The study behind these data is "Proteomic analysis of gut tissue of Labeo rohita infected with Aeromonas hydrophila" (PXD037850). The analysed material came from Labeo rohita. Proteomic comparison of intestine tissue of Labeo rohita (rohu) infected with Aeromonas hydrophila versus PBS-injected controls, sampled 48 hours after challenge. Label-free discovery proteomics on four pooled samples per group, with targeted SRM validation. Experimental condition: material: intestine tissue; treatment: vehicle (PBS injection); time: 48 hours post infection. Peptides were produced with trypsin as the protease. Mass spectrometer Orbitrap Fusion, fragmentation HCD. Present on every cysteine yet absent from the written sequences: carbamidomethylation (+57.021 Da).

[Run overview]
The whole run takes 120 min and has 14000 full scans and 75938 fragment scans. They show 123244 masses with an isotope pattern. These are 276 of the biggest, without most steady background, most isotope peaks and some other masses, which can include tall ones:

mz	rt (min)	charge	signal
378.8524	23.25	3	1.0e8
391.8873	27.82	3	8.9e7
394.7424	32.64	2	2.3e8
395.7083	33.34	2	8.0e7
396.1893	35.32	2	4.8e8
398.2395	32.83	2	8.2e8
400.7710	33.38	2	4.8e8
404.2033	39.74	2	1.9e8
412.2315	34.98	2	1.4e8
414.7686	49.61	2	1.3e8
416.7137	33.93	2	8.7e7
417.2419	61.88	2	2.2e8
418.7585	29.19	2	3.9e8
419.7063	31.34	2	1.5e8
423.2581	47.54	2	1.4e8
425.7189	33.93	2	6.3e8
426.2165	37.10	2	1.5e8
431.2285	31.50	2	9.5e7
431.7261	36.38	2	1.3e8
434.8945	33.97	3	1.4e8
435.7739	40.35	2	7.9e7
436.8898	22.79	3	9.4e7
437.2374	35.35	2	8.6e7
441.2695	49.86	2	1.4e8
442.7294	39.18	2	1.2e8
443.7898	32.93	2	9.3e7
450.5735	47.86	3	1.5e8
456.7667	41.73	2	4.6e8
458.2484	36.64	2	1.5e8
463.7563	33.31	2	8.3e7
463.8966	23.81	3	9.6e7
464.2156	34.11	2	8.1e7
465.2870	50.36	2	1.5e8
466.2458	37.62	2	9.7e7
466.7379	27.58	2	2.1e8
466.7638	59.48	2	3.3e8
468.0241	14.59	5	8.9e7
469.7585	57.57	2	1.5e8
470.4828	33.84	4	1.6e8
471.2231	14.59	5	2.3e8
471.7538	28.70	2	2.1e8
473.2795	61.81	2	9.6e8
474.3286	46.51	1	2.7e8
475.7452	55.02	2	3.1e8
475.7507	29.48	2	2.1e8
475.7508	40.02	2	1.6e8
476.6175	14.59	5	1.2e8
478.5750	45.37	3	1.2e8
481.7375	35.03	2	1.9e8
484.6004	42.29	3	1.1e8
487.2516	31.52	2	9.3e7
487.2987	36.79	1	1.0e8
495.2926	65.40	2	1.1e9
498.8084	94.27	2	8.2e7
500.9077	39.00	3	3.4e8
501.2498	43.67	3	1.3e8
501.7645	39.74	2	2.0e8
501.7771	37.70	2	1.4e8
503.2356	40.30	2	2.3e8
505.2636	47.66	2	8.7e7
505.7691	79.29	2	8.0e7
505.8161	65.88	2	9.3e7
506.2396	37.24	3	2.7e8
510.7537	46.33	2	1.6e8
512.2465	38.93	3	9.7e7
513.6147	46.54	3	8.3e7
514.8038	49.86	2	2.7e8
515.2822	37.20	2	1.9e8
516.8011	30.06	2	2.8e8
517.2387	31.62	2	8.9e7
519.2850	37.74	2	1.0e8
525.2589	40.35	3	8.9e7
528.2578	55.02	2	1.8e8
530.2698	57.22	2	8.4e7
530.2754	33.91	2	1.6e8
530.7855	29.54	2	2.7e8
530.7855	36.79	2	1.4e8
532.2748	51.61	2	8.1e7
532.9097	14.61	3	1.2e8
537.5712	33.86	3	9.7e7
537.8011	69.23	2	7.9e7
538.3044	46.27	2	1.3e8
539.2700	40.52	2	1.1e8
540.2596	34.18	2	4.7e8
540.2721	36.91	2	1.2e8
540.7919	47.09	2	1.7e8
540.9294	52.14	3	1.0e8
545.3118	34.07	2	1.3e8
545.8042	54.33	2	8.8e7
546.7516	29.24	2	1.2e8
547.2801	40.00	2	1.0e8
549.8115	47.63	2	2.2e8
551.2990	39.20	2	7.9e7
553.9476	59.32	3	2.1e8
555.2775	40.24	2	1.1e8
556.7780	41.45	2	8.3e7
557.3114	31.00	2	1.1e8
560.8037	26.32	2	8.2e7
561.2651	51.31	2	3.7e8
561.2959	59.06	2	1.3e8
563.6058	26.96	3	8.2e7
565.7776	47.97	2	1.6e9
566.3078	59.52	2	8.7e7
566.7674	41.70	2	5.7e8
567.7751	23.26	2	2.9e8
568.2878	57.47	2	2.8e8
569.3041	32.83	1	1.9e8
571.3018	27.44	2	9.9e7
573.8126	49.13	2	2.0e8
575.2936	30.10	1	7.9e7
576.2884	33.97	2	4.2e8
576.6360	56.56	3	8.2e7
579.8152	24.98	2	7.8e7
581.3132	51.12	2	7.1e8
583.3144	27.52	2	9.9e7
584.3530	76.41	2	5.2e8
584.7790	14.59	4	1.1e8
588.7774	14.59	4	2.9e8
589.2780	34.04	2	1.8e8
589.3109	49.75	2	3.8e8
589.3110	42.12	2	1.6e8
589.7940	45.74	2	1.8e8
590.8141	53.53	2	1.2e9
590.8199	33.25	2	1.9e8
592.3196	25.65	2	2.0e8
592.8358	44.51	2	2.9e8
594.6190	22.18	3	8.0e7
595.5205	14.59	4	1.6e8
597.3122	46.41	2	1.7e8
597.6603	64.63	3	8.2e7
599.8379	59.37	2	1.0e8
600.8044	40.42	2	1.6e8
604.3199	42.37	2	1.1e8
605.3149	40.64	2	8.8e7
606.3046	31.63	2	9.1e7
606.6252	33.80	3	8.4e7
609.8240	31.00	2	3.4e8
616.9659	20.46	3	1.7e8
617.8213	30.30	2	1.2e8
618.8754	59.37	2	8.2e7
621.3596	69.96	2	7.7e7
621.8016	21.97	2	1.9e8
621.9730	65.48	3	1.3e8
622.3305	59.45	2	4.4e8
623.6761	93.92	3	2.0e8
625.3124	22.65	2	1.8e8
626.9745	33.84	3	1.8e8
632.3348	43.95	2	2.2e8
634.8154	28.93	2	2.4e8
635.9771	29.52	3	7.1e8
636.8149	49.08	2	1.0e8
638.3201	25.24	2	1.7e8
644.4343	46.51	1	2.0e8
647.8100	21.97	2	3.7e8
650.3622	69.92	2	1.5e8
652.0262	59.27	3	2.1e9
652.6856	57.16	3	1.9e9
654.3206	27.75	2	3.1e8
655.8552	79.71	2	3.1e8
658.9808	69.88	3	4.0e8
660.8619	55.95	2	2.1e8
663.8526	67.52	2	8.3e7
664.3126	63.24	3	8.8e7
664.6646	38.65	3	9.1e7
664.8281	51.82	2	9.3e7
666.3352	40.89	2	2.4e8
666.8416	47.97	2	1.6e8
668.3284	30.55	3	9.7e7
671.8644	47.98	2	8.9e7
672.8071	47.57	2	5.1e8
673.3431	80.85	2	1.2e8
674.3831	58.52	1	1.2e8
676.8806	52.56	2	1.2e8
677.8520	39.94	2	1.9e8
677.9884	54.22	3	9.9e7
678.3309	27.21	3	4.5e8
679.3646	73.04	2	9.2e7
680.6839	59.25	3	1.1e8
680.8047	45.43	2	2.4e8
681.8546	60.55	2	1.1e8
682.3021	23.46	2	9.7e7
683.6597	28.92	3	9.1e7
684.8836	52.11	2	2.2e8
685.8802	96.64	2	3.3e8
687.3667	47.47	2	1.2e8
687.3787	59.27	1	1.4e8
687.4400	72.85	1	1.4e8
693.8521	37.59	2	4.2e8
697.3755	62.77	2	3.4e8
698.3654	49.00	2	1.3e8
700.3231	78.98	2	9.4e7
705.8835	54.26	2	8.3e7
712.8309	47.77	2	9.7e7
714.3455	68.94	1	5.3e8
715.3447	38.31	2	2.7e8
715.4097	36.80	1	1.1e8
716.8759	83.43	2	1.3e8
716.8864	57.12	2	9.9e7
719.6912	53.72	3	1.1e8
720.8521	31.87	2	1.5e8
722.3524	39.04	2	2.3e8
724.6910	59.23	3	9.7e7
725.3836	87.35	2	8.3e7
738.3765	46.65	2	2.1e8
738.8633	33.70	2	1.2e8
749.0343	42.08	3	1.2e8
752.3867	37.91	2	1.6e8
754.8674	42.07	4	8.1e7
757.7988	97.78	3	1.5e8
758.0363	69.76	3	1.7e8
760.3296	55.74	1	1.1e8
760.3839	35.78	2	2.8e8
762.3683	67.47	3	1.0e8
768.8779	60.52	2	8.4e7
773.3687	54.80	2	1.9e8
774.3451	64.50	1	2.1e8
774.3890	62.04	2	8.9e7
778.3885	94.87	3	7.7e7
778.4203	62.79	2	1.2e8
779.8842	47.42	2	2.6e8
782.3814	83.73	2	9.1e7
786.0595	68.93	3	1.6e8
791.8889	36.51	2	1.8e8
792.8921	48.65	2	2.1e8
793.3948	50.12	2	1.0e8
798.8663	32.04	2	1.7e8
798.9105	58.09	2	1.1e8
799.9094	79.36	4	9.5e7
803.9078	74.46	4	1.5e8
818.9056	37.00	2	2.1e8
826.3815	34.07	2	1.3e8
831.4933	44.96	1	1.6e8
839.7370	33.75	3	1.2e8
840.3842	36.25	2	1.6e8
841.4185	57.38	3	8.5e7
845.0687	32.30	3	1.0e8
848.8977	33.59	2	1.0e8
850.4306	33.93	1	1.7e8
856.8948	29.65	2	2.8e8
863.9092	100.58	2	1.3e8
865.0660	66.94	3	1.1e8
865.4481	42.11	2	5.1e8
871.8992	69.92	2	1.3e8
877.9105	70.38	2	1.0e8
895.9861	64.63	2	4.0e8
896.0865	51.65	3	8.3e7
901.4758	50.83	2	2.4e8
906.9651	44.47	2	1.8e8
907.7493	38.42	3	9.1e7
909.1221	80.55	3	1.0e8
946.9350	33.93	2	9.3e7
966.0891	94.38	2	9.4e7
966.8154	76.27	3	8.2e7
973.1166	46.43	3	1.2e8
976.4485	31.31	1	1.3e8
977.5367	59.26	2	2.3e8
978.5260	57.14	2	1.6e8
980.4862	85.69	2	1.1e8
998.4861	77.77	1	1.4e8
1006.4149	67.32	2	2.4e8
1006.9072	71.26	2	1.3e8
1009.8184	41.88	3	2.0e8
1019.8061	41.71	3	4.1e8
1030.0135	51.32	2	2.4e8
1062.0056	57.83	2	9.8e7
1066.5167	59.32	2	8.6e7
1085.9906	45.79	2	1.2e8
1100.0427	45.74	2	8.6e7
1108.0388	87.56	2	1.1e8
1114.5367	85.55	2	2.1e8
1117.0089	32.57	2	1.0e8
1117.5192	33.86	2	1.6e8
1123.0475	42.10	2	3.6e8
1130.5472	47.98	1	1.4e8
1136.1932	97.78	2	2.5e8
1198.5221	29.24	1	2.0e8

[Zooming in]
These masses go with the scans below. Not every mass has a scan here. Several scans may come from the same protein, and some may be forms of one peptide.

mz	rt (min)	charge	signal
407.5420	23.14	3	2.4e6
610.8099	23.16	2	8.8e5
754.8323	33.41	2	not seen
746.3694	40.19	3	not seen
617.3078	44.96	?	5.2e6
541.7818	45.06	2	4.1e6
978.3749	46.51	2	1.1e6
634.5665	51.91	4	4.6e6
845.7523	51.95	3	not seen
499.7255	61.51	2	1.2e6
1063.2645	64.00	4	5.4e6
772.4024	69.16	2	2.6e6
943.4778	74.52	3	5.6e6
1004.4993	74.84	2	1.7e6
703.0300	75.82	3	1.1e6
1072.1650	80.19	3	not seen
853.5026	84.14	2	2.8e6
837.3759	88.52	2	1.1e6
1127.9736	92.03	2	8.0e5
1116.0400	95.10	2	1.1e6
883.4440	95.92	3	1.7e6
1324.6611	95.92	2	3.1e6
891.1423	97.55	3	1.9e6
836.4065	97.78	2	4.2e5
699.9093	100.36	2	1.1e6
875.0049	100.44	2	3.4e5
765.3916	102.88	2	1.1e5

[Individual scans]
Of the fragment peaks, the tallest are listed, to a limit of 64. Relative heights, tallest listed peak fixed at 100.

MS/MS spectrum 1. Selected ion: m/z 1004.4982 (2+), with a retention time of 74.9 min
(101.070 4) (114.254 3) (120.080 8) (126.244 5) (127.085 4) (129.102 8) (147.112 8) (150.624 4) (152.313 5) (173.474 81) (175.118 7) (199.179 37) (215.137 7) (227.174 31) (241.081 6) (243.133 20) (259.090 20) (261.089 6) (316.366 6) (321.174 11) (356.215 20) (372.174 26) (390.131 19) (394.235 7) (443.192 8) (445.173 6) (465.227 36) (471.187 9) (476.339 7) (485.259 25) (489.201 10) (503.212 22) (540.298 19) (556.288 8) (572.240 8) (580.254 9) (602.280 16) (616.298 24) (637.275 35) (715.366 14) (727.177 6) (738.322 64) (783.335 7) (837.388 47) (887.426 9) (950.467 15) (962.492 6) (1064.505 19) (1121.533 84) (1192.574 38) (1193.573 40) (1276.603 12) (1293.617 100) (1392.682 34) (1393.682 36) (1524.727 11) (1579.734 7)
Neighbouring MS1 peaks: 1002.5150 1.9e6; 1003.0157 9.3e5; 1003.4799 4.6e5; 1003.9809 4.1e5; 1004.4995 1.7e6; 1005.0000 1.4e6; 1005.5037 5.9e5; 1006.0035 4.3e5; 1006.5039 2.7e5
What each peak is: {"y1+ +K": 147.112, "y3+ +SS": 321.174, "y5+ +GS": 465.227, "y6+ +D": 580.254, "y7+ +G": 637.275, "y8+ +T": 738.322, "y9+ +V": 837.388, "y10+ +L": 950.467, "y11+ +N": 1064.505, "y12+ +G": 1121.533, "y13+ +A": 1192.574, "y14+ +T": 1293.617, "y15+ +V": 1392.682, "b2+ +IL": 227.174, "b3+ +E": 356.215, "b4+ +E": 485.259, "b5+ +M": 616.298, "b6+ +V": 715.366, "y1-H2O+": 129.102, "y14-NH3+": 1276.603, "a2+": 199.179, "internal LE-CO": 215.137, "internal EE-H2O": 241.081, "internal LE": 243.133, "internal EE": 259.090, "internal EM": 261.089, "internal LEE": 372.174, "internal EEM": 390.131, "internal EEMV": 489.201, "internal LEEM": 503.212, "y13+ M+1": 1193.573, "y15+ M+1": 1393.682}
Proposed peptides:
  ILEEMVTAGNLVTGDGSSSK, 75%

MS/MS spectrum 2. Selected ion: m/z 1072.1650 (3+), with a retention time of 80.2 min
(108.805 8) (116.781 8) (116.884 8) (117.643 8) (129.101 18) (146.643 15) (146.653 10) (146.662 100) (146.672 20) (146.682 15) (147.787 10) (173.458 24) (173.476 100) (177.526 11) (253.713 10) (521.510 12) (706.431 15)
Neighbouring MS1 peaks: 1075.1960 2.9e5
What each peak is: nothing assigned
Proposed peptides: unidentified

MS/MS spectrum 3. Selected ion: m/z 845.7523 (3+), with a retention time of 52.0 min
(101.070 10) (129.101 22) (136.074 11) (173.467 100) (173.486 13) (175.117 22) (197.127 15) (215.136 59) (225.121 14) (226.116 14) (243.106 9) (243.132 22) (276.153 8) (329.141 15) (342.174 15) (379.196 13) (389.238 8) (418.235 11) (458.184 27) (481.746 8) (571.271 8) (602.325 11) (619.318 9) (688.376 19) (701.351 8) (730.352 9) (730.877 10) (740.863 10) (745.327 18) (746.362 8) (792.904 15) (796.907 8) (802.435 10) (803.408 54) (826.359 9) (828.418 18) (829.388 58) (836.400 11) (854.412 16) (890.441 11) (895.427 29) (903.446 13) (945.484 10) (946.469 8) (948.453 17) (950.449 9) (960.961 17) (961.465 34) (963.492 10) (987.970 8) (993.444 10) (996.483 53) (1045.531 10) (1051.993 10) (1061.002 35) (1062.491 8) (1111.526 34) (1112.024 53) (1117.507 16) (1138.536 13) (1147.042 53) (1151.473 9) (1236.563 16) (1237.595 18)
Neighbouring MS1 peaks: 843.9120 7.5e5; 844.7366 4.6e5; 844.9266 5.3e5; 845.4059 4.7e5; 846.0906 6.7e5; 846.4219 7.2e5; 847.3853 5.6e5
What each peak is: {"y1+ +R": 175.117, "y3+ +KD": 418.235, "y7+": 895.427, "y13++": 796.907, "y15++ +VN": 903.446, "y16++ +D": 960.961, "y17++ +A": 996.483, "y18++ +E": 1061.002, "y19++ +T": 1111.526, "y20++ +A": 1147.042, "b2+ +EI": 243.132, "b8+": 829.388, "y8-NH3+": 993.444, "y17-NH3++": 987.970, "y18-H2O++": 1051.993, "y20-NH3++": 1138.536, "b2-H2O+": 225.121, "a2+": 215.136, "internal DVN": 329.141, "immonium Q": 101.070, "y16++ M+1": 961.465, "y19++ M+1": 1112.024}
Proposed peptides:
  EIATEADVNLAELRDPQHDKDR, 90%

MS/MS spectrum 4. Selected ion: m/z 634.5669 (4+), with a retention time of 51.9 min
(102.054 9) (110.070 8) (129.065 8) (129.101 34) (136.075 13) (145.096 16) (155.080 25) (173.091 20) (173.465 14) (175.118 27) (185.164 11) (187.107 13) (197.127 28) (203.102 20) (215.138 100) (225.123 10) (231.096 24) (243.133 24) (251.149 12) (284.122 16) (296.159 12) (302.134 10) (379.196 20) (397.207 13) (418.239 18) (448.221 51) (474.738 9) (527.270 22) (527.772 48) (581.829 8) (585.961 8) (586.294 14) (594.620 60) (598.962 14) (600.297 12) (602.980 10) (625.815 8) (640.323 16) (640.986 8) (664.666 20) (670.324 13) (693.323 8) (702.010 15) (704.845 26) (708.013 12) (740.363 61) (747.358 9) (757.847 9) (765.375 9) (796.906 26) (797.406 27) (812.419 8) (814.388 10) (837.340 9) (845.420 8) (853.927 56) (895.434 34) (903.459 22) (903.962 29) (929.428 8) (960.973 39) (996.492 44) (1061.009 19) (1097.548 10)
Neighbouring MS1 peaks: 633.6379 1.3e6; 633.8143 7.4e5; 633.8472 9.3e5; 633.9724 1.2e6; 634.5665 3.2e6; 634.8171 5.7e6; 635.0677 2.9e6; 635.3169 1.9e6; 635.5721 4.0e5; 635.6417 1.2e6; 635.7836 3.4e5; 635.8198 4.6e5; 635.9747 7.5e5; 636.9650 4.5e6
Same neutral mass as scan 3, at another charge and at about the same time. Recurring here: scan 3's y1+, y3+, y7+, y13++, y15++, y16++, y17++ and y18++.
What each peak is: {"y1+ +R": 175.118, "y3+ +KD": 418.239, "y5+ +HD": 670.324, "y7+ +PQ": 895.434, "y7++": 448.221, "y10++ +LRD": 640.323, "y11++ +E": 704.845, "y12++ +A": 740.363, "y13++ +L": 796.906, "y14++ +N": 853.927, "y15++ +V": 903.459, "y16++ +D": 960.973, "y16+++": 640.986, "y17++ +A": 996.492, "y17+++": 664.666, "y18++ +E": 1061.009, "b2+ +EI": 243.133, "y14-NH3++": 845.420, "b2-H2O+": 225.123, "b3-H2O+": 296.159, "b4-H2O+": 397.207, "a1+": 102.054, "a2+": 215.138, "internal AT-CO": 145.096, "internal AT-H2O": 155.080, "internal AT": 173.091, "internal TE-CO": 203.102, "internal TE": 231.096, "internal ATE-H2O": 284.122, "internal ATE": 302.134, "immonium H": 110.070, "y13++ M+1": 797.406, "y15++ M+1": 903.962}
Proposed peptides:
  EIATEADVNLAELRDPQHDKDR, 99%

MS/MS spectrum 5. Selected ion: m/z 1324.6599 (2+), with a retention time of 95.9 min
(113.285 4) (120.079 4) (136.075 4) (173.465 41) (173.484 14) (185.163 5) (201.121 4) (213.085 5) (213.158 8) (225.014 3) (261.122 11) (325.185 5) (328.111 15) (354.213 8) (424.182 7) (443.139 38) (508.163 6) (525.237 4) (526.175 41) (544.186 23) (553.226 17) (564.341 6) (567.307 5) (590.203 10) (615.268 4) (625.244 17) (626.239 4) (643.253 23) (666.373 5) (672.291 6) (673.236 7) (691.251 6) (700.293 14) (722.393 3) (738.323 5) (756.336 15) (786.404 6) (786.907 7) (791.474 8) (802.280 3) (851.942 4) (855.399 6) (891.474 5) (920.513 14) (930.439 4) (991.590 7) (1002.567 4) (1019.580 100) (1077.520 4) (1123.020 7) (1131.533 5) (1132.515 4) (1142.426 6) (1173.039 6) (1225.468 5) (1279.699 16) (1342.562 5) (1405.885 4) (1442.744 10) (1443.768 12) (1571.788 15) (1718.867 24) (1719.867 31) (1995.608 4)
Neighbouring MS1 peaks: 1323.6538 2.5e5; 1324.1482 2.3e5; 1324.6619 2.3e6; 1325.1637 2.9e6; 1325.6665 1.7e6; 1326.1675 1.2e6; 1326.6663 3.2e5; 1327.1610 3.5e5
What each peak is: {"y9+": 930.439, "y10+ +F": 1077.520, "b4+": 354.213, "b6+ +PL": 564.341, "b8+ +NL": 791.474, "b9+ +E": 920.513, "b10+ +V": 1019.580, "b12+ +PY": 1279.699, "b13+ +Y": 1442.744, "b14+ +E": 1571.788, "b14++": 786.404, "b15+ +F": 1718.867, "b20++": 1131.533, "b10-NH3+": 1002.567, "b20-NH3++": 1123.020, "a10+": 991.590, "internal PLN": 325.185, "internal PDD": 328.111, "internal PYY": 424.182, "internal PDDD": 443.139, "internal PDDDT": 544.186, "internal PYYE": 553.226, "internal PLNLE": 567.307, "internal PDDDTV": 643.253, "internal PLNLEV": 666.373, "internal PYYEF": 700.293, "immonium F": 120.079, "immonium Y": 136.075, "b14++ M+1": 786.907, "b15+ M+1": 1719.867}
Proposed peptides:
  KGPAPLNLEVPYYEFPDDDTVIVG, 90%

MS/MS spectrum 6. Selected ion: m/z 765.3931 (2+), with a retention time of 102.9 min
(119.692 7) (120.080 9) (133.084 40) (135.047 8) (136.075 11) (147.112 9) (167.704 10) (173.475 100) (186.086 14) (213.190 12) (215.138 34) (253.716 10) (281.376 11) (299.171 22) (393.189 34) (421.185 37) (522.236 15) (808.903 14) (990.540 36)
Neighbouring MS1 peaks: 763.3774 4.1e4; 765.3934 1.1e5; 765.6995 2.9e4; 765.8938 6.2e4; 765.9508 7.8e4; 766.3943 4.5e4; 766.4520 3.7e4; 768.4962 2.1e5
What each peak is: nothing assigned
Proposed peptides: unidentified

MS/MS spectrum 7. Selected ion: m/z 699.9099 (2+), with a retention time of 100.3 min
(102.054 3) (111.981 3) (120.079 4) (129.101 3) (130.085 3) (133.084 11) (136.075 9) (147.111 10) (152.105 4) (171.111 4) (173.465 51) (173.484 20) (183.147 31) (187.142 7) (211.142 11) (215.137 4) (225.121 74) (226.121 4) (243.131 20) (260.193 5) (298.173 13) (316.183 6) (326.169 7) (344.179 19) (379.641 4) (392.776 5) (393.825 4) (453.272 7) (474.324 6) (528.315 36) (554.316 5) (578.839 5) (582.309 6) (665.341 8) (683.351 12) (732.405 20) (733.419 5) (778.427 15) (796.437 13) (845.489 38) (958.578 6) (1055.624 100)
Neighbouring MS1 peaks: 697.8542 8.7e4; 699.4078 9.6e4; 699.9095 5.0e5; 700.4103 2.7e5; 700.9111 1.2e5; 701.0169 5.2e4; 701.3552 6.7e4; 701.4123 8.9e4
What each peak is: {"y1+ +K": 147.111, "y2+ +I": 260.193, "y4+ +TL": 474.324, "y6+ +EE": 732.405, "y7+ +L": 845.489, "y8+ +I": 958.578, "y9+ +P": 1055.624, "y9++": 528.315, "y10++ +T": 578.839, "b2+ +[Acetyl]-SL": 243.131, "b3+ +T": 344.179, "b5+ +PI": 554.316, "b7+ +LE": 796.437, "y1-H2O+": 129.101, "y1-NH3+": 130.085, "b2-H2O+": 225.121, "b3-H2O+": 326.169, "b7-H2O+": 778.427, "a1+": 102.054, "a2+": 215.137, "a3+": 316.183, "internal PI-CO": 183.147, "internal PI": 211.142, "internal PILEE": 582.309, "internal PILEET": 683.351}
Proposed peptides:
  [Acetyl]-SLTPILEETLIK, 99%

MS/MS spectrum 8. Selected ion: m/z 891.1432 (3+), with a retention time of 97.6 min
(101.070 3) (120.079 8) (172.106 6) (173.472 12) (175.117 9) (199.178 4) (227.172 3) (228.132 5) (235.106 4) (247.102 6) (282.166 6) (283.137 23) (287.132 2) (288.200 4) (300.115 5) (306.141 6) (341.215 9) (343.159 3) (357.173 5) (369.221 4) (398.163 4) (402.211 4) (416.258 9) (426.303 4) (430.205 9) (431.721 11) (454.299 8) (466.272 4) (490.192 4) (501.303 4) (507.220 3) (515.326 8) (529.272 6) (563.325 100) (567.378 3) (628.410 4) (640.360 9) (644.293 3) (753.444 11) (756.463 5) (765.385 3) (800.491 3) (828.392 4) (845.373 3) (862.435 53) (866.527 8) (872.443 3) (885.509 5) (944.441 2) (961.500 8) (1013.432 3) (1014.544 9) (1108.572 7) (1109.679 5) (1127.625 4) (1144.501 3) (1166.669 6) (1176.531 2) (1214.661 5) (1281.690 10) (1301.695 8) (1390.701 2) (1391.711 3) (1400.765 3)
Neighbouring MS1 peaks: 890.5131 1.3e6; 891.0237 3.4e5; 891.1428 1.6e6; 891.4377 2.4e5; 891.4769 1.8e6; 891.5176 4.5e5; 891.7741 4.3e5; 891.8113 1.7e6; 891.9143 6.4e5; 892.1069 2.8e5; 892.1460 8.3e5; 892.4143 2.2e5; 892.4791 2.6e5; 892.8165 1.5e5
What each peak is: {"y1+ +R": 175.117, "y3+ +PP": 369.221, "y4+ +P": 466.272, "y5+ +P": 563.325, "y5++": 282.166, "y7+ +SD": 765.385, "y8+ +P": 862.435, "y8++": 431.721, "y9+ +V": 961.500, "y10+ +F": 1108.572, "y13+ +PGQ": 1390.701, "b2+ +IL": 227.172, "b4+ +GG": 341.215, "b5+ +I": 454.299, "b6+ +I": 567.378, "b8+ +DA": 753.444, "b9+ +I": 866.527, "b12+ +SNV": 1166.669, "b13+ +D": 1281.690, "a2+": 199.178, "a5+": 426.303, "internal LGG": 228.132, "internal PGQ": 283.137, "internal PSD": 300.115, "internal DPGQ": 398.163, "internal PGQF": 430.205, "internal PGQFV": 529.272, "immonium Q": 101.070, "immonium F": 120.079, "y13+ M+1": 1391.711}
Proposed peptides:
  ILGGIIDAISNVDPGQFVPSDPPPPR, 99%
Likely also present: YAAMLNGYQMQVSSLEEQLVQLR, 3+, precursor 891.11. Ions: b2+ 235.106, y2+ 288.200, b3+ 306.141, y3+ 416.258, y4+ 515.326, y5+ 628.410, y6+ 756.463, y7+ 885.509, y8+ 1014.544, y9+ 1127.625, y10+ 1214.661, y11+ 1301.695, y12+ 1400.765

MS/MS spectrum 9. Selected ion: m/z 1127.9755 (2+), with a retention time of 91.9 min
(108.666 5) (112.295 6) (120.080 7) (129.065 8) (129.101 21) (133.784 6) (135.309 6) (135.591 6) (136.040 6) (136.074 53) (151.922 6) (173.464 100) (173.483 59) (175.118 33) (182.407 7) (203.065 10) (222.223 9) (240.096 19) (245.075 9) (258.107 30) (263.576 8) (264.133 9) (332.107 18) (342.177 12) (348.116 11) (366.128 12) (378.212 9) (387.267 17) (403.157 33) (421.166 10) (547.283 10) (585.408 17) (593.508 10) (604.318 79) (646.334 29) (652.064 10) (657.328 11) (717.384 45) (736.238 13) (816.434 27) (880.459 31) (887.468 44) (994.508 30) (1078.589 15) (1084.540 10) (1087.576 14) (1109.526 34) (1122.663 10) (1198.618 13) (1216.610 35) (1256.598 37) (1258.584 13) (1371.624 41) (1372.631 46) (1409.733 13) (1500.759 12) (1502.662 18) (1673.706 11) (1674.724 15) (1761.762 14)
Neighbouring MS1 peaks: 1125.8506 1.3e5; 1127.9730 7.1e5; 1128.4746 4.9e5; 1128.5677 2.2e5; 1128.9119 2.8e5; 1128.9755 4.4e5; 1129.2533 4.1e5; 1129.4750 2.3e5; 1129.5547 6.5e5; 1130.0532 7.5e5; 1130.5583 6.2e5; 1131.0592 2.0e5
What each peak is: {"y1+ +R": 175.118, "y3+ +LV": 387.267, "y5+ +GC": 604.318, "y7+ +YI": 880.459, "y8+ +N": 994.508, "y9+ +D": 1109.526, "y10+ +F": 1256.598, "y11+ +D": 1371.624, "y12+ +M": 1502.662, "b3+ +YSD": 366.128, "b3-H2O+": 348.116, "b7-NH3+": 736.238, "internal SDE": 332.107, "immonium F": 120.080, "immonium Y": 136.074, "y11+ M+1": 1372.631}
Proposed peptides:
  YSDESGNMDFDNYIGCLVR, 99%

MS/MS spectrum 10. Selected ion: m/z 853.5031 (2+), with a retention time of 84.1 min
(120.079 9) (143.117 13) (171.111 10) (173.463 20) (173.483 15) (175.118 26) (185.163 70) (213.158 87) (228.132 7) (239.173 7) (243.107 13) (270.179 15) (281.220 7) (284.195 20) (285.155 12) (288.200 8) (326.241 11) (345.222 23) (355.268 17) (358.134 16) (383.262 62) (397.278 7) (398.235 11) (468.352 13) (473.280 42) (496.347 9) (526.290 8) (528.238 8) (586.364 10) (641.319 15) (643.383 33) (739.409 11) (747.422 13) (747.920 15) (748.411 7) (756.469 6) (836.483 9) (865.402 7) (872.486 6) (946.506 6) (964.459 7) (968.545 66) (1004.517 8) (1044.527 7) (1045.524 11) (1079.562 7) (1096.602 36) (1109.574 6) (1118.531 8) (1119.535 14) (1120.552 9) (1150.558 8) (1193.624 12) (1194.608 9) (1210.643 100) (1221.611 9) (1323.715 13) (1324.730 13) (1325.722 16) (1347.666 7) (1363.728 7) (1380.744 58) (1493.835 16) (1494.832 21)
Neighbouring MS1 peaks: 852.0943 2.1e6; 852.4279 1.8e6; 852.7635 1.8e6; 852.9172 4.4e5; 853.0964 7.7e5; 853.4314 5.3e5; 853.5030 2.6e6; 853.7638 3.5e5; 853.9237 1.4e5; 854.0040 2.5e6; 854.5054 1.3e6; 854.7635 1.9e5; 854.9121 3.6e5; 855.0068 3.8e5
What each peak is: {"y1+ +R": 175.118, "y2+ +I": 288.200, "y3+ +G": 345.222, "y4+ +Q": 473.280, "y5+ +I": 586.364, "y6+ +G": 643.383, "y7+ +L": 756.469, "y9+ +DP": 968.545, "y10+ +Q": 1096.602, "y11+ +N": 1210.643, "y12+ +I": 1323.715, "y13+ +G": 1380.744, "y14+ +I": 1493.835, "y14++": 747.422, "b2+ +IV": 213.158, "b3+ +I": 326.241, "b4+ +G": 383.262, "b5+ +I": 496.347, "y8-NH3+": 836.483, "y11-NH3+": 1193.624, "y13-NH3+": 1363.728, "a2+": 185.163, "a4+": 355.268, "a5+": 468.352, "internal IG-CO": 143.117, "internal IG": 171.111, "internal IN": 228.132, "internal NQ": 243.107, "internal VIG": 270.179, "internal IGI": 284.195, "internal GIN": 285.155, "internal NQD": 358.134, "internal IGIN": 398.235, "y14++ M+1": 747.920, "y12+ M+1": 1324.730, "y12+ M+2": 1325.722, "y14+ M+1": 1494.832}
Proposed peptides:
  IVIGINQDPLGIQGIR, 99%

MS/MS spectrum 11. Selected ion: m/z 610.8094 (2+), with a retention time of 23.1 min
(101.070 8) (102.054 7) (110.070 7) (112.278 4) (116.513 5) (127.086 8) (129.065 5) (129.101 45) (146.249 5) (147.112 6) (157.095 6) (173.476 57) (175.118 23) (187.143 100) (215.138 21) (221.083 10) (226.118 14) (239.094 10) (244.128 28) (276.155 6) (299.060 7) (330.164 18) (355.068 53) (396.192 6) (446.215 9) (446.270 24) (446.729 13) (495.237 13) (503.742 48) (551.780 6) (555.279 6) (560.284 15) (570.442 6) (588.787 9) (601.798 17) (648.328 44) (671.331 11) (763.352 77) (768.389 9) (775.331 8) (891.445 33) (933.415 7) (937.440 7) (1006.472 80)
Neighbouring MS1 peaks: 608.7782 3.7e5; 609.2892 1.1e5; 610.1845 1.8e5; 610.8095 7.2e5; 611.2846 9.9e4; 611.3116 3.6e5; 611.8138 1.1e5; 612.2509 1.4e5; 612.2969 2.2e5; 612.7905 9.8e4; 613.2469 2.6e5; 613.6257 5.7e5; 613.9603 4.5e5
What each peak is: {"y1+ +R": 175.118, "y4+ +GTI": 446.270, "y6+ +SD": 648.328, "y7+ +D": 763.352, "y8+ +K": 891.445, "y9+ +D": 1006.472, "y9++": 503.742, "y10++ +L": 560.284, "b2+ +TL": 215.138, "b3+ +D": 330.164, "b7+": 775.331, "b9+ +GT": 933.415, "b5-H2O+": 555.279, "a2+": 187.143, "prec-H2O++": 601.798, "internal DK": 244.128}
Proposed peptides:
  TLDKDSDGTIR, 99%

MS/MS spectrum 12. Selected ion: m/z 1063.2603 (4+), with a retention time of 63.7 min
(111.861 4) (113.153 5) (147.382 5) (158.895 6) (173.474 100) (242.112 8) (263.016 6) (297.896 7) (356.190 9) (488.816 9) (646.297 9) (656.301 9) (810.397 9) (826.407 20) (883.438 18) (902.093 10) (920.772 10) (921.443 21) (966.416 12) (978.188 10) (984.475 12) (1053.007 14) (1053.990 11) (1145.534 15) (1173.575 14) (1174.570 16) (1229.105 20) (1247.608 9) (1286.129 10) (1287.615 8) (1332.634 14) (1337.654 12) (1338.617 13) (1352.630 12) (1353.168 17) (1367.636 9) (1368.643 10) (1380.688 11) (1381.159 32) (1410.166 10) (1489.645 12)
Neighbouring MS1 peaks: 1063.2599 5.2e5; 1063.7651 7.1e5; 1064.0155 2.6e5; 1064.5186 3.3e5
What each peak is: nothing assigned
Proposed peptides: none found

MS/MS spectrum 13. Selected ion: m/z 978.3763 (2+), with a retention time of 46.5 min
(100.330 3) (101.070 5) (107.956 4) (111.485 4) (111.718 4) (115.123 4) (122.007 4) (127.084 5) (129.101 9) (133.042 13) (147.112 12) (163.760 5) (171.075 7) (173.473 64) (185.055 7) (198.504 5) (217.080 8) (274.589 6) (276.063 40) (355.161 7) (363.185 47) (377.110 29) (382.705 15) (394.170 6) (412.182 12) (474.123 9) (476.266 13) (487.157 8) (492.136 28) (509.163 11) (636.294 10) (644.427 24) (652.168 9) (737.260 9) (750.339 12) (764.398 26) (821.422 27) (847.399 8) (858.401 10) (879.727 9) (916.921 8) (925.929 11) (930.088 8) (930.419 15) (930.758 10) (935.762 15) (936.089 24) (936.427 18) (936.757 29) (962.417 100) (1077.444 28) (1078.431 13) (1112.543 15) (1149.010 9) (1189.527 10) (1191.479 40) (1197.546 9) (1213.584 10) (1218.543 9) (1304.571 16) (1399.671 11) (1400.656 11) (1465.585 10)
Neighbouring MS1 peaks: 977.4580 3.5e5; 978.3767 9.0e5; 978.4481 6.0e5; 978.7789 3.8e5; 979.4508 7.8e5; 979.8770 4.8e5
What each peak is: {"y1+ +K": 147.112, "y3+ +SE": 363.185, "y4+ +I": 476.266, "y5+ +C": 636.294, "y6+ +N": 750.339, "y8+ +PD": 962.417, "y9+ +D": 1077.444, "y10+ +N": 1191.479, "y11+ +L": 1304.571, "b2+ +CD": 276.063, "b3+ +T": 377.110, "b4+ +D": 492.136, "b5+ +C": 652.168, "y1-H2O+": 129.101, "b4-H2O+": 474.123, "a1+": 133.042, "internal DT": 217.080, "internal PDNC": 487.157}
Proposed peptides:
  CDTDCLNDPDNCISEK, 99%

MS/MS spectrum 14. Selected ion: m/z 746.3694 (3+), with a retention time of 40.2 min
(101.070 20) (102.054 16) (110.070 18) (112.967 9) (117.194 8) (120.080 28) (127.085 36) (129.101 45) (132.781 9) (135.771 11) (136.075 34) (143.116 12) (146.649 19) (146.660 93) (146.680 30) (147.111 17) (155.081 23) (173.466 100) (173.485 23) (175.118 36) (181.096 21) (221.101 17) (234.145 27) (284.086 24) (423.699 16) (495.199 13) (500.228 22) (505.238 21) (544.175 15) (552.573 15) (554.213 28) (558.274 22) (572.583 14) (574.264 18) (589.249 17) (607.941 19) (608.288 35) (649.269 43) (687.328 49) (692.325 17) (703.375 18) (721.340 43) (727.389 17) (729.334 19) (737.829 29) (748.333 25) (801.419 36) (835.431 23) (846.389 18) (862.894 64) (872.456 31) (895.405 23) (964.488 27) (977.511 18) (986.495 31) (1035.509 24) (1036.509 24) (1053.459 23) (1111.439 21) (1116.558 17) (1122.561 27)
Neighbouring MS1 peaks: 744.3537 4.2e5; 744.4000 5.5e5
What each peak is: {"y1+ +K": 147.111, "y6+": 835.431, "y7+ +E": 964.488, "y8+ +A": 1035.509, "y9+ +S": 1122.561, "b7+": 801.419, "b8+ +A": 872.456, "b9+ +N": 986.495, "b10++ +E": 558.274, "y1-H2O+": 129.101, "b3-H2O++": 175.118, "immonium Q": 101.070, "immonium E": 102.054, "immonium F": 120.080, "immonium Y": 136.075, "y8+ M+1": 1036.509}
Proposed peptides:
  RPLAYAEANESAEEQQFRK, 90%

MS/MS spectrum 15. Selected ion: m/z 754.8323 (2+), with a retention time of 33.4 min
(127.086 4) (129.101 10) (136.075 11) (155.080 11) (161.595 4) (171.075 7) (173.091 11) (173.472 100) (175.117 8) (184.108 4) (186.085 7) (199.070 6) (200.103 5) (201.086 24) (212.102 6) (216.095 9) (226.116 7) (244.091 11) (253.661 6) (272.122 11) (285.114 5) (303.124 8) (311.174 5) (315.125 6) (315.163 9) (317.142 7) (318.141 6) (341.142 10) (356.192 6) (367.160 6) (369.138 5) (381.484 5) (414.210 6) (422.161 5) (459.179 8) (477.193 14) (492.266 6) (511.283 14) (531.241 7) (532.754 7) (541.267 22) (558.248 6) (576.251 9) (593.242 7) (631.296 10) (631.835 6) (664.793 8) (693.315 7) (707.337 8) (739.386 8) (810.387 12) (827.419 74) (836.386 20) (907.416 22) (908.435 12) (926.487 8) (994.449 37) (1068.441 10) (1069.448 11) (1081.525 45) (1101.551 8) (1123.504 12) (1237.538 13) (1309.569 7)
What each peak is: {"y1+ +R": 175.117, "y5+": 707.337, "y6+ +E": 836.386, "y7+ +A": 907.416, "y8+ +S": 994.449, "y9+ +E": 1123.504, "y10+ +N": 1237.538, "b2+ +AE": 201.086, "b3+ +A": 272.122, "b4-NH3+": 369.138, "a2+": 173.091, "internal EAN": 315.125}
Proposed peptides:
  AEANESAEEQQFR, 99%

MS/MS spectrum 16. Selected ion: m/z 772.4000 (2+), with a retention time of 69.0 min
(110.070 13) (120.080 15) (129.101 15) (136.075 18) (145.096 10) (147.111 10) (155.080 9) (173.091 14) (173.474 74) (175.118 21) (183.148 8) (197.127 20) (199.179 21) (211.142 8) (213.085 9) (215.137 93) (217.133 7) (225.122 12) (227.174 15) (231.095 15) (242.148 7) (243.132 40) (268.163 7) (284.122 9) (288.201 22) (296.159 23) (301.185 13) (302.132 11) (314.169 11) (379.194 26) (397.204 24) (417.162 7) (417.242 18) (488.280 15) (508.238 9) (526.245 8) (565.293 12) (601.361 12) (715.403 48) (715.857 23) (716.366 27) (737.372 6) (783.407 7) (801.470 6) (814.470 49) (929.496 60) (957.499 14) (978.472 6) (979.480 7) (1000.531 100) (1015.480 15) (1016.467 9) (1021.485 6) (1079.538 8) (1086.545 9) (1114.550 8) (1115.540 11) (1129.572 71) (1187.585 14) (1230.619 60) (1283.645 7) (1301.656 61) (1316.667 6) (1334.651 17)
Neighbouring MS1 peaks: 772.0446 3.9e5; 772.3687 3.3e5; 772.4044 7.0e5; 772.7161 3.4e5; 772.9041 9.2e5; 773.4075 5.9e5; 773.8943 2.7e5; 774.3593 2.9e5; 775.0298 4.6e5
Compared with scan 4, this peptide measures about 991.45 Da lighter. Shared peaks include scan 4's b2+ and y1+. Moved by the same mass, divided by the ion's charge: scan 4's y18++ to 565.293 (y10++ here).
What each peak is: {"y1+ +R": 175.118, "y2+ +L": 288.201, "y3+ +E": 417.242, "y4+ +A": 488.280, "y5+ +L": 601.361, "y6+ +N": 715.403, "y7+ +V": 814.470, "y8+ +D": 929.496, "y9+ +A": 1000.531, "y10+ +E": 1129.572, "y10++": 565.293, "y11+ +T": 1230.619, "y12+ +A": 1301.656, "b2+ +EI": 243.132, "b3+ +A": 314.169, "y12-H2O+": 1283.645, "b2-H2O+": 225.122, "b3-H2O+": 296.159, "b4-H2O+": 397.204, "b5-H2O+": 526.245, "a2+": 215.137, "internal AT-CO": 145.096, "internal AT-H2O": 155.080, "internal AT": 173.091, "internal TE-H2O": 213.085, "internal TE": 231.095, "internal ATE-H2O": 284.122, "internal ATE": 302.132}
Proposed peptides:
  EIATEADVNLAELR, 99%

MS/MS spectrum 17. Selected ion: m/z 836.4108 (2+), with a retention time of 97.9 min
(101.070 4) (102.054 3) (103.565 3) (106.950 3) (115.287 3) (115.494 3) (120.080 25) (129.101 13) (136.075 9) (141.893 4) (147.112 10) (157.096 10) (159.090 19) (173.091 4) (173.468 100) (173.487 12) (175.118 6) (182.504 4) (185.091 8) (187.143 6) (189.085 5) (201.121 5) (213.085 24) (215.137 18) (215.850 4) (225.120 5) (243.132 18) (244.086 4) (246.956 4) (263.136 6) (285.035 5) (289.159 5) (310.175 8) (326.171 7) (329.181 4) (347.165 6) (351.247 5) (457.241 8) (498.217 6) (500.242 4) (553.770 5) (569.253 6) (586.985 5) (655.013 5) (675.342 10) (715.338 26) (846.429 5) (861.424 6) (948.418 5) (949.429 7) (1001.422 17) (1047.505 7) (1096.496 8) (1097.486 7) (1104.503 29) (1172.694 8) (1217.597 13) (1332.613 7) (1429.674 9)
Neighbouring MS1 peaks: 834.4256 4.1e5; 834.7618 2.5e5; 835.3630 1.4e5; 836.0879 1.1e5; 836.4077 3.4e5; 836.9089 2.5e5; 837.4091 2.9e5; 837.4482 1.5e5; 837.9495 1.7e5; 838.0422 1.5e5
What each peak is: {"y1+ +K": 147.112, "y2+ +Y": 310.175, "y3+ +F": 457.241, "y5+ +AF": 675.342, "y6+ +W": 861.424, "y9+ +GDA": 1104.503, "y10+ +L": 1217.597, "y11+ +D": 1332.613, "y12+ +P": 1429.674, "y12++": 715.338, "b2+ +IE": 243.132, "y1-H2O+": 129.101, "b2-H2O+": 225.120, "a2+": 215.137, "internal PDL": 326.171, "internal PDLGD": 498.217, "internal PDLGDA": 569.253, "immonium E": 102.054, "immonium F": 120.080, "immonium Y": 136.075, "immonium W": 159.090}
Proposed peptides:
  IEPDLGDAWAFFYK, 99%

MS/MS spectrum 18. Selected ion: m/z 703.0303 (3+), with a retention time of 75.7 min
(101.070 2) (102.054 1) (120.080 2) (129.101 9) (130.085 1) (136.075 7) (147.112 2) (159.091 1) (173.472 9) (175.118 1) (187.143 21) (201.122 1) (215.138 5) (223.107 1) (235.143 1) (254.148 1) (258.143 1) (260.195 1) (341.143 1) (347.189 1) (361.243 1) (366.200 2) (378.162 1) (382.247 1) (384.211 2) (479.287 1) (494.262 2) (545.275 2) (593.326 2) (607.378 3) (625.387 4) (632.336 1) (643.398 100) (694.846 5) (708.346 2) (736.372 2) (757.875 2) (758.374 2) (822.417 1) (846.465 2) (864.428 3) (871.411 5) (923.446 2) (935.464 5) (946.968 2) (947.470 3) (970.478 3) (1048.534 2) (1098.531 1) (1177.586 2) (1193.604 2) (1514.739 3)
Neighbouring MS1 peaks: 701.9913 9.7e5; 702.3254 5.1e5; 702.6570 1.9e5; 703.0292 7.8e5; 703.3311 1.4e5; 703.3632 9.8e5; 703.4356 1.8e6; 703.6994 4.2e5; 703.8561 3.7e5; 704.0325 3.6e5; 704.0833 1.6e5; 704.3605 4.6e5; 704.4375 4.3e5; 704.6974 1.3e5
What each peak is: {"y1+ +K": 147.112, "y3+ +AE": 347.189, "y4+ +F": 494.262, "y6+ +DV": 708.346, "y7+ +Y": 871.411, "y8+ +V": 970.478, "y9+ +Q": 1098.531, "y16++": 946.968, "b2+ +TL": 215.138, "b5+ +SYK": 593.326, "b8+ +PGV": 846.465, "b13+": 1514.739, "b13++": 757.875, "y1-H2O+": 129.101, "y1-NH3+": 130.085, "y2-H2O+": 258.143, "a2+": 187.143, "internal PGV": 254.148, "internal VYD": 378.162, "immonium Q": 101.070, "immonium E": 102.054, "immonium F": 120.080, "immonium Y": 136.075, "b13++ M+1": 758.374, "y16++ M+1": 947.470}
Proposed peptides:
  TLSYKPGVYQVYDVFAEK, 99%

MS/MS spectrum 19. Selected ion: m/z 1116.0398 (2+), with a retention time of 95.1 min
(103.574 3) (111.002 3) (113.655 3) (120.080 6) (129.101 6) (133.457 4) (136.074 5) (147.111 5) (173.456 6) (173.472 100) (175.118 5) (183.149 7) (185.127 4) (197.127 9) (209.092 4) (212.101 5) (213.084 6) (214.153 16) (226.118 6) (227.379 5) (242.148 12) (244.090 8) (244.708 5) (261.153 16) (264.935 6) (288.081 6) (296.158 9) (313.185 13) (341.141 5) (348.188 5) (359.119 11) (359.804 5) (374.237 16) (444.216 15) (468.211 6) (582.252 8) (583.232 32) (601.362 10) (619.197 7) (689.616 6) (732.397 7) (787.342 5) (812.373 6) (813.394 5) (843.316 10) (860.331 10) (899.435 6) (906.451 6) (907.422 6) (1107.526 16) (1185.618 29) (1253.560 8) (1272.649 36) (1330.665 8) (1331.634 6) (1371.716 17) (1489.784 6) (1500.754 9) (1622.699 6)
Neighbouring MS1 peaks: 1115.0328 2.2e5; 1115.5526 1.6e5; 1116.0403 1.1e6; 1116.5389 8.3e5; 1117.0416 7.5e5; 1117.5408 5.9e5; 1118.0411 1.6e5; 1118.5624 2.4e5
What each peak is: {"y1+ +K": 147.111, "y2+ +N": 261.153, "y3+ +L": 374.237, "y5+ +NI": 601.362, "y6+ +M": 732.397, "y10+": 1185.618, "y11+ +S": 1272.649, "y12+ +V": 1371.716, "y13+ +E": 1500.754, "b2+ +QL": 242.148, "b3+ +A": 313.185, "b8+": 860.331, "y1-H2O+": 129.101, "b3-NH3+": 296.158, "b5-NH3+": 468.211, "b6-H2O+": 582.252, "b6-NH3+": 583.232, "b8-NH3+": 843.316, "a2+": 214.153, "prec-NH3++": 1107.526, "internal LA": 185.127, "internal PN": 212.101, "internal NE": 244.090, "internal GDD": 288.081, "internal PNE": 341.141, "internal AGDD": 359.119}
Proposed peptides:
  QLAGDDMEVSPNELMNILNK, 99%

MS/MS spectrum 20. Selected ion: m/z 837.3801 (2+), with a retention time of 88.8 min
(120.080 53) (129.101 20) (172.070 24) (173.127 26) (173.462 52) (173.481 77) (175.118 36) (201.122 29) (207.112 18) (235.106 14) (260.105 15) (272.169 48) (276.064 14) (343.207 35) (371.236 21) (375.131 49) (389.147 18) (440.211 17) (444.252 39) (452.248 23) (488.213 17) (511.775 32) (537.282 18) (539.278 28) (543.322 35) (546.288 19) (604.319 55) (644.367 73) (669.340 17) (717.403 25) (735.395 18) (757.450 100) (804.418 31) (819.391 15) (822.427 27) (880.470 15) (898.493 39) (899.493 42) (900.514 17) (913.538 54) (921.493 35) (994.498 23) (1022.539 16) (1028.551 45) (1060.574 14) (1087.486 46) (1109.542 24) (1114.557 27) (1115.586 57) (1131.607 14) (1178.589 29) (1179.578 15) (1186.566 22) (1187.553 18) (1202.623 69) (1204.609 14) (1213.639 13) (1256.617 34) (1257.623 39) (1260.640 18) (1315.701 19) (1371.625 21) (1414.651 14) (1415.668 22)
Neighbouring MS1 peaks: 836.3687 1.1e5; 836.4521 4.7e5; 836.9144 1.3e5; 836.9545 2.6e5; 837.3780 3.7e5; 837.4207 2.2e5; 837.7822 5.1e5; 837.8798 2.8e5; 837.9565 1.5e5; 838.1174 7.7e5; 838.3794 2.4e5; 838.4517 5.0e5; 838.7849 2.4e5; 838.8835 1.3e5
Compared with scan 9, this peptide measures about 581.19 Da lighter. Recurring here: scan 9's y1+, y5+, y7+, y8+, y9+ and y11+.
What each peak is: {"y1+ +R": 175.118, "y5+": 604.319, "y6+ +I": 717.403, "y7+ +Y": 880.470, "y8+ +N": 994.498, "y9+ +D": 1109.542, "y11+ +DF": 1371.625, "b2+ +GN": 172.070, "immonium F": 120.080}
Proposed peptides:
  GNMDFDNYIGCLVR, 90%
Likely also present: VPAGVDPVSVTSSLSSDGVLTVTAPR, 3+, precursor 837.78. Ions: y2+ 272.169, y3+ 343.207, y4+ 444.252, b6+ 539.278, y5+ 543.322, y6+ 644.367, b8+ 735.395, y7+ 757.450, b9+ 822.427, y9+ 913.538, b10+ 921.493, b11+ 1022.539, y12+ 1202.623

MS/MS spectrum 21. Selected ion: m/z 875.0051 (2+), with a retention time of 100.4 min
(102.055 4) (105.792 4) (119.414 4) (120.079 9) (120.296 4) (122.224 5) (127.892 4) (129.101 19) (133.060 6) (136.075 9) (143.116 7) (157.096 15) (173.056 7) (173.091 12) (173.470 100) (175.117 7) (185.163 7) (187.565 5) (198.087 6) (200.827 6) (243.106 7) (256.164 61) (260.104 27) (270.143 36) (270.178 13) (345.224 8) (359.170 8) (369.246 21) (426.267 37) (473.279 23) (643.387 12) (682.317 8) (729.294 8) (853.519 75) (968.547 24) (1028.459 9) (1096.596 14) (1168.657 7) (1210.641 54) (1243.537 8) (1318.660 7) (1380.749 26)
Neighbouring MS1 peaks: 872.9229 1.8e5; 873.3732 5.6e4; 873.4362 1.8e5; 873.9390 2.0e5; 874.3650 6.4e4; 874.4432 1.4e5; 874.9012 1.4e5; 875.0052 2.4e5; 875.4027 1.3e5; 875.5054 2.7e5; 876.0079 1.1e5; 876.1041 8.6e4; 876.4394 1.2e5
Compared with scan 10, the neutral mass is about 43.00 Da heavier. The peaks in common include that scan's y1+, y3+, y4+, y6+, y9+, y10+, y11+ and y13+. Moved by the same mass: that scan's b2+ to 256.164, b3+ to 369.246, b4+ to 426.267.
What each peak is: {"y1+ +R": 175.117, "y3+ +GI": 345.224, "y4+ +Q": 473.279, "y6+ +GI": 643.387, "y8+ +PL": 853.519, "y9+ +D": 968.547, "y10+ +Q": 1096.596, "y11+ +N": 1210.641, "y13+ +GI": 1380.749, "b1+ +[Carbamyl]-I": 157.096, "b2+ +V": 256.164, "b3+ +I": 369.246, "b4+ +G": 426.267, "a1+": 129.101, "internal NQ": 243.106, "internal VIG": 270.178}
Proposed peptides:
  [Carbamyl]-IVIGINQDPLGIQGIR, 90%

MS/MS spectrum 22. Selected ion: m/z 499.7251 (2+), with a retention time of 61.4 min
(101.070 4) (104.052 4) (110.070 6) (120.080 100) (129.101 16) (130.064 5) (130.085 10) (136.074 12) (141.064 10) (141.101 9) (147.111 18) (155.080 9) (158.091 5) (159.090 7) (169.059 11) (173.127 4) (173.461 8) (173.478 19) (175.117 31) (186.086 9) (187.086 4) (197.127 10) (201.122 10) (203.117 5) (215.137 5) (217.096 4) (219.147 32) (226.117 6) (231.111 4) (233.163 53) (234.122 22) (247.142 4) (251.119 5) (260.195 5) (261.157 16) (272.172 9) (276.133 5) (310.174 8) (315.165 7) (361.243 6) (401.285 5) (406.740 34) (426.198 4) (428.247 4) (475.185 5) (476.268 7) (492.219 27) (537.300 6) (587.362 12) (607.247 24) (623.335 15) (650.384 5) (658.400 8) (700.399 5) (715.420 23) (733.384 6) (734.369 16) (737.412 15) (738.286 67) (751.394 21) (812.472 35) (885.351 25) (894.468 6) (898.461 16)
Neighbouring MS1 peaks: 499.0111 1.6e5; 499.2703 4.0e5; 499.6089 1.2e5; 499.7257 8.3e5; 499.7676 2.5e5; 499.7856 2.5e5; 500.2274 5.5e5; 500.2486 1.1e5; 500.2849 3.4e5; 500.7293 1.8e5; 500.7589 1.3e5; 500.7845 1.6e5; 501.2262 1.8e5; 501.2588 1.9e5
What each peak is: {"y1+ +R": 175.117, "y4+ +MAD": 492.219, "y5+ +D": 607.247, "y6+ +M": 738.286, "y7+ +F": 885.351, "b2+ +LF": 261.157, "y1-NH3+": 158.091, "a2+": 233.163, "immonium M": 104.052, "immonium F": 120.080}
Proposed peptides:
  LFMDMADR, 99%
Likely also present: VFQFDTIK, 2+, precursor 499.27. Ions: y1+ 147.111, b2+ 247.142, y2+ 260.195, y3+ 361.243, y4+ 476.268, y5+ 623.335, y6+ 751.394, y7+ 898.461

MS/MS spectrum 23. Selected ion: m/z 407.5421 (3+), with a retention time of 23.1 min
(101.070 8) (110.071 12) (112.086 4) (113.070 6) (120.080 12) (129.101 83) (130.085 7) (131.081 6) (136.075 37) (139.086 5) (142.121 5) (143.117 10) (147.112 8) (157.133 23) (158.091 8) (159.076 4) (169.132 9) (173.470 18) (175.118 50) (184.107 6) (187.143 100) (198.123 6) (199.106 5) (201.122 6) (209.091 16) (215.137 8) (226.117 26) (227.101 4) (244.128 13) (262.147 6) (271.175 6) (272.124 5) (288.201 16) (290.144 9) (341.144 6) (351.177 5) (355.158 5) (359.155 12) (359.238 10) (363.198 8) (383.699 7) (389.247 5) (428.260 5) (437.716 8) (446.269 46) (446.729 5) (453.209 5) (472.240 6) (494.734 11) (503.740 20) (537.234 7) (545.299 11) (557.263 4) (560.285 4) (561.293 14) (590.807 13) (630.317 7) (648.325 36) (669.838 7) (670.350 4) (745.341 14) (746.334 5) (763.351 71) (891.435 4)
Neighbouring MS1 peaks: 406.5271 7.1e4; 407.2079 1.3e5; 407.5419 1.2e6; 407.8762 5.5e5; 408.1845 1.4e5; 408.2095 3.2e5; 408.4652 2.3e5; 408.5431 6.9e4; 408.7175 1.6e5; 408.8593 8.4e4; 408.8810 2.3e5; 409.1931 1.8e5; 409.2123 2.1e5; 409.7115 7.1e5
The same neutral mass as scan 11, in a different charge state and at about the same time. Recurring here: scan 11's b2+, y1+, y4+, y6+, y7+, y9++ and y10++.
What each peak is: {"y1+ +R": 175.118, "y2+ +I": 288.201, "y3+ +T": 389.247, "y4+ +G": 446.269, "y5+ +D": 561.293, "y6+ +S": 648.325, "y7+ +D": 763.351, "y9++ +DK": 503.740, "y10++ +L": 560.285, "b2+ +TL": 215.137, "y1-NH3+": 158.091, "y2-NH3+": 271.175, "y4-H2O+": 428.260, "y6-H2O+": 630.317, "y7-H2O+": 745.341, "y8-NH3++": 437.716, "y9-H2O++": 494.734, "a2+": 187.143, "internal GT-CO": 131.081, "internal GT": 159.076, "internal DK": 244.128, "internal DKD": 359.155, "internal LDKD": 472.240, "immonium R-NH3": 112.086}
Proposed peptides:
  TLDKDSDGTIR, 99%

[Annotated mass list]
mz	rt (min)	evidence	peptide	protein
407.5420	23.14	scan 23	TLDKDSDGTIR	Calpain small subunit 1-like protein (A0A498N3H6)
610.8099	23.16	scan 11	TLDKDSDGTIR	Calpain small subunit 1-like protein (A0A498N3H6)
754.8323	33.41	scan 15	AEANESAEEQQFR	Calpain small subunit 1-like protein (A0A498N3H6)
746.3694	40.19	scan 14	RPLAYAEANESAEEQQFRK	Calpain small subunit 1-like protein (A0A498N3H6)
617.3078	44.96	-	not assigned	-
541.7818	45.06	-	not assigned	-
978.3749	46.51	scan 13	CDTDCLNDPDNCISEK	Alpha-galactosidase (A0ABQ8MS48)
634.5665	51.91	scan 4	EIATEADVNLAELRDPQHDKDR	Cytochrome b-c1 complex subunit Rieske, mitochondrial (A0ABQ8MKU4)
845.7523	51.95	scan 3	EIATEADVNLAELRDPQHDKDR	Cytochrome b-c1 complex subunit Rieske, mitochondrial (A0ABQ8MKU4)
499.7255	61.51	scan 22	LFMDMADR	Alpha-galactosidase (A0ABQ8MS48)
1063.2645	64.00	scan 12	not assigned	-
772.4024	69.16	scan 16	EIATEADVNLAELR	Cytochrome b-c1 complex subunit Rieske, mitochondrial (A0ABQ8MKU4)
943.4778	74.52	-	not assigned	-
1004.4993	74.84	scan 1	ILEEMVTAGNLVTGDGSSSK (uncertain)	-
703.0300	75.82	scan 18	TLSYKPGVYQVYDVFAEK	Alpha-galactosidase (A0ABQ8MS48)
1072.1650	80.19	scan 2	not assigned	-
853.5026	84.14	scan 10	IVIGINQDPLGIQGIR	Alpha-galactosidase (A0ABQ8MS48)
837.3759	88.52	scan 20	GNMDFDNYIGCLVR	Calpain small subunit 1-like protein (A0A498N3H6)
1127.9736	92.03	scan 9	YSDESGNMDFDNYIGCLVR	Calpain small subunit 1-like protein (A0A498N3H6)
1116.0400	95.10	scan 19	QLAGDDMEVSPNELMNILNK	Calpain small subunit 1-like protein (A0A498N3H6)
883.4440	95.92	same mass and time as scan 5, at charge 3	KGPAPLNLEVPYYEFPDDDTVIVG	Cytochrome b-c1 complex subunit Rieske, mitochondrial (A0ABQ8MKU4)
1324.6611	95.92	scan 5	KGPAPLNLEVPYYEFPDDDTVIVG	Cytochrome b-c1 complex subunit Rieske, mitochondrial (A0ABQ8MKU4)
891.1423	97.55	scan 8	ILGGIIDAISNVDPGQFVPSDPPPPR	Calpain small subunit 1-like protein (A0A498N3H6)
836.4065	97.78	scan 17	IEPDLGDAWAFFYK	Pre-mRNA-processing factor 6 (A0A498NW67)
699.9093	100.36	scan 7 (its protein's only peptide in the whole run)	[Acetyl]-SLTPILEETLIK	Tyrosine-protein kinase (A0ABQ8L0D1) (rests on one peptide)
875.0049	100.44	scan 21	[Carbamyl]-IVIGINQDPLGIQGIR	Alpha-galactosidase (A0ABQ8MS48)
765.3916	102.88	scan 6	not assigned	-

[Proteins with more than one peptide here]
- Scans 3, 4, 5 and 16: 3 peptides of Cytochrome b-c1 complex subunit Rieske, mitochondrial (H4Q32_001334, A0ABQ8MKU4). These scans cover residues 182-203 and 250-273 of its 273 residues.
- Scans 8, 9, 11, 14, 15, 19, 20 and 23: 7 peptides of Calpain small subunit 1-like protein (ROHU_005303, A0A498N3H6). These scans cover residues 7-51, 55-74, 165-183 and 193-203 of its 216 residues.
- Scans 10, 13, 18, 21 and 22: 4 peptides of Alpha-galactosidase (H4Q32_022010, A0ABQ8MS48). These scans cover residues 39-62, 303-318 and 359-376 of its 438 residues.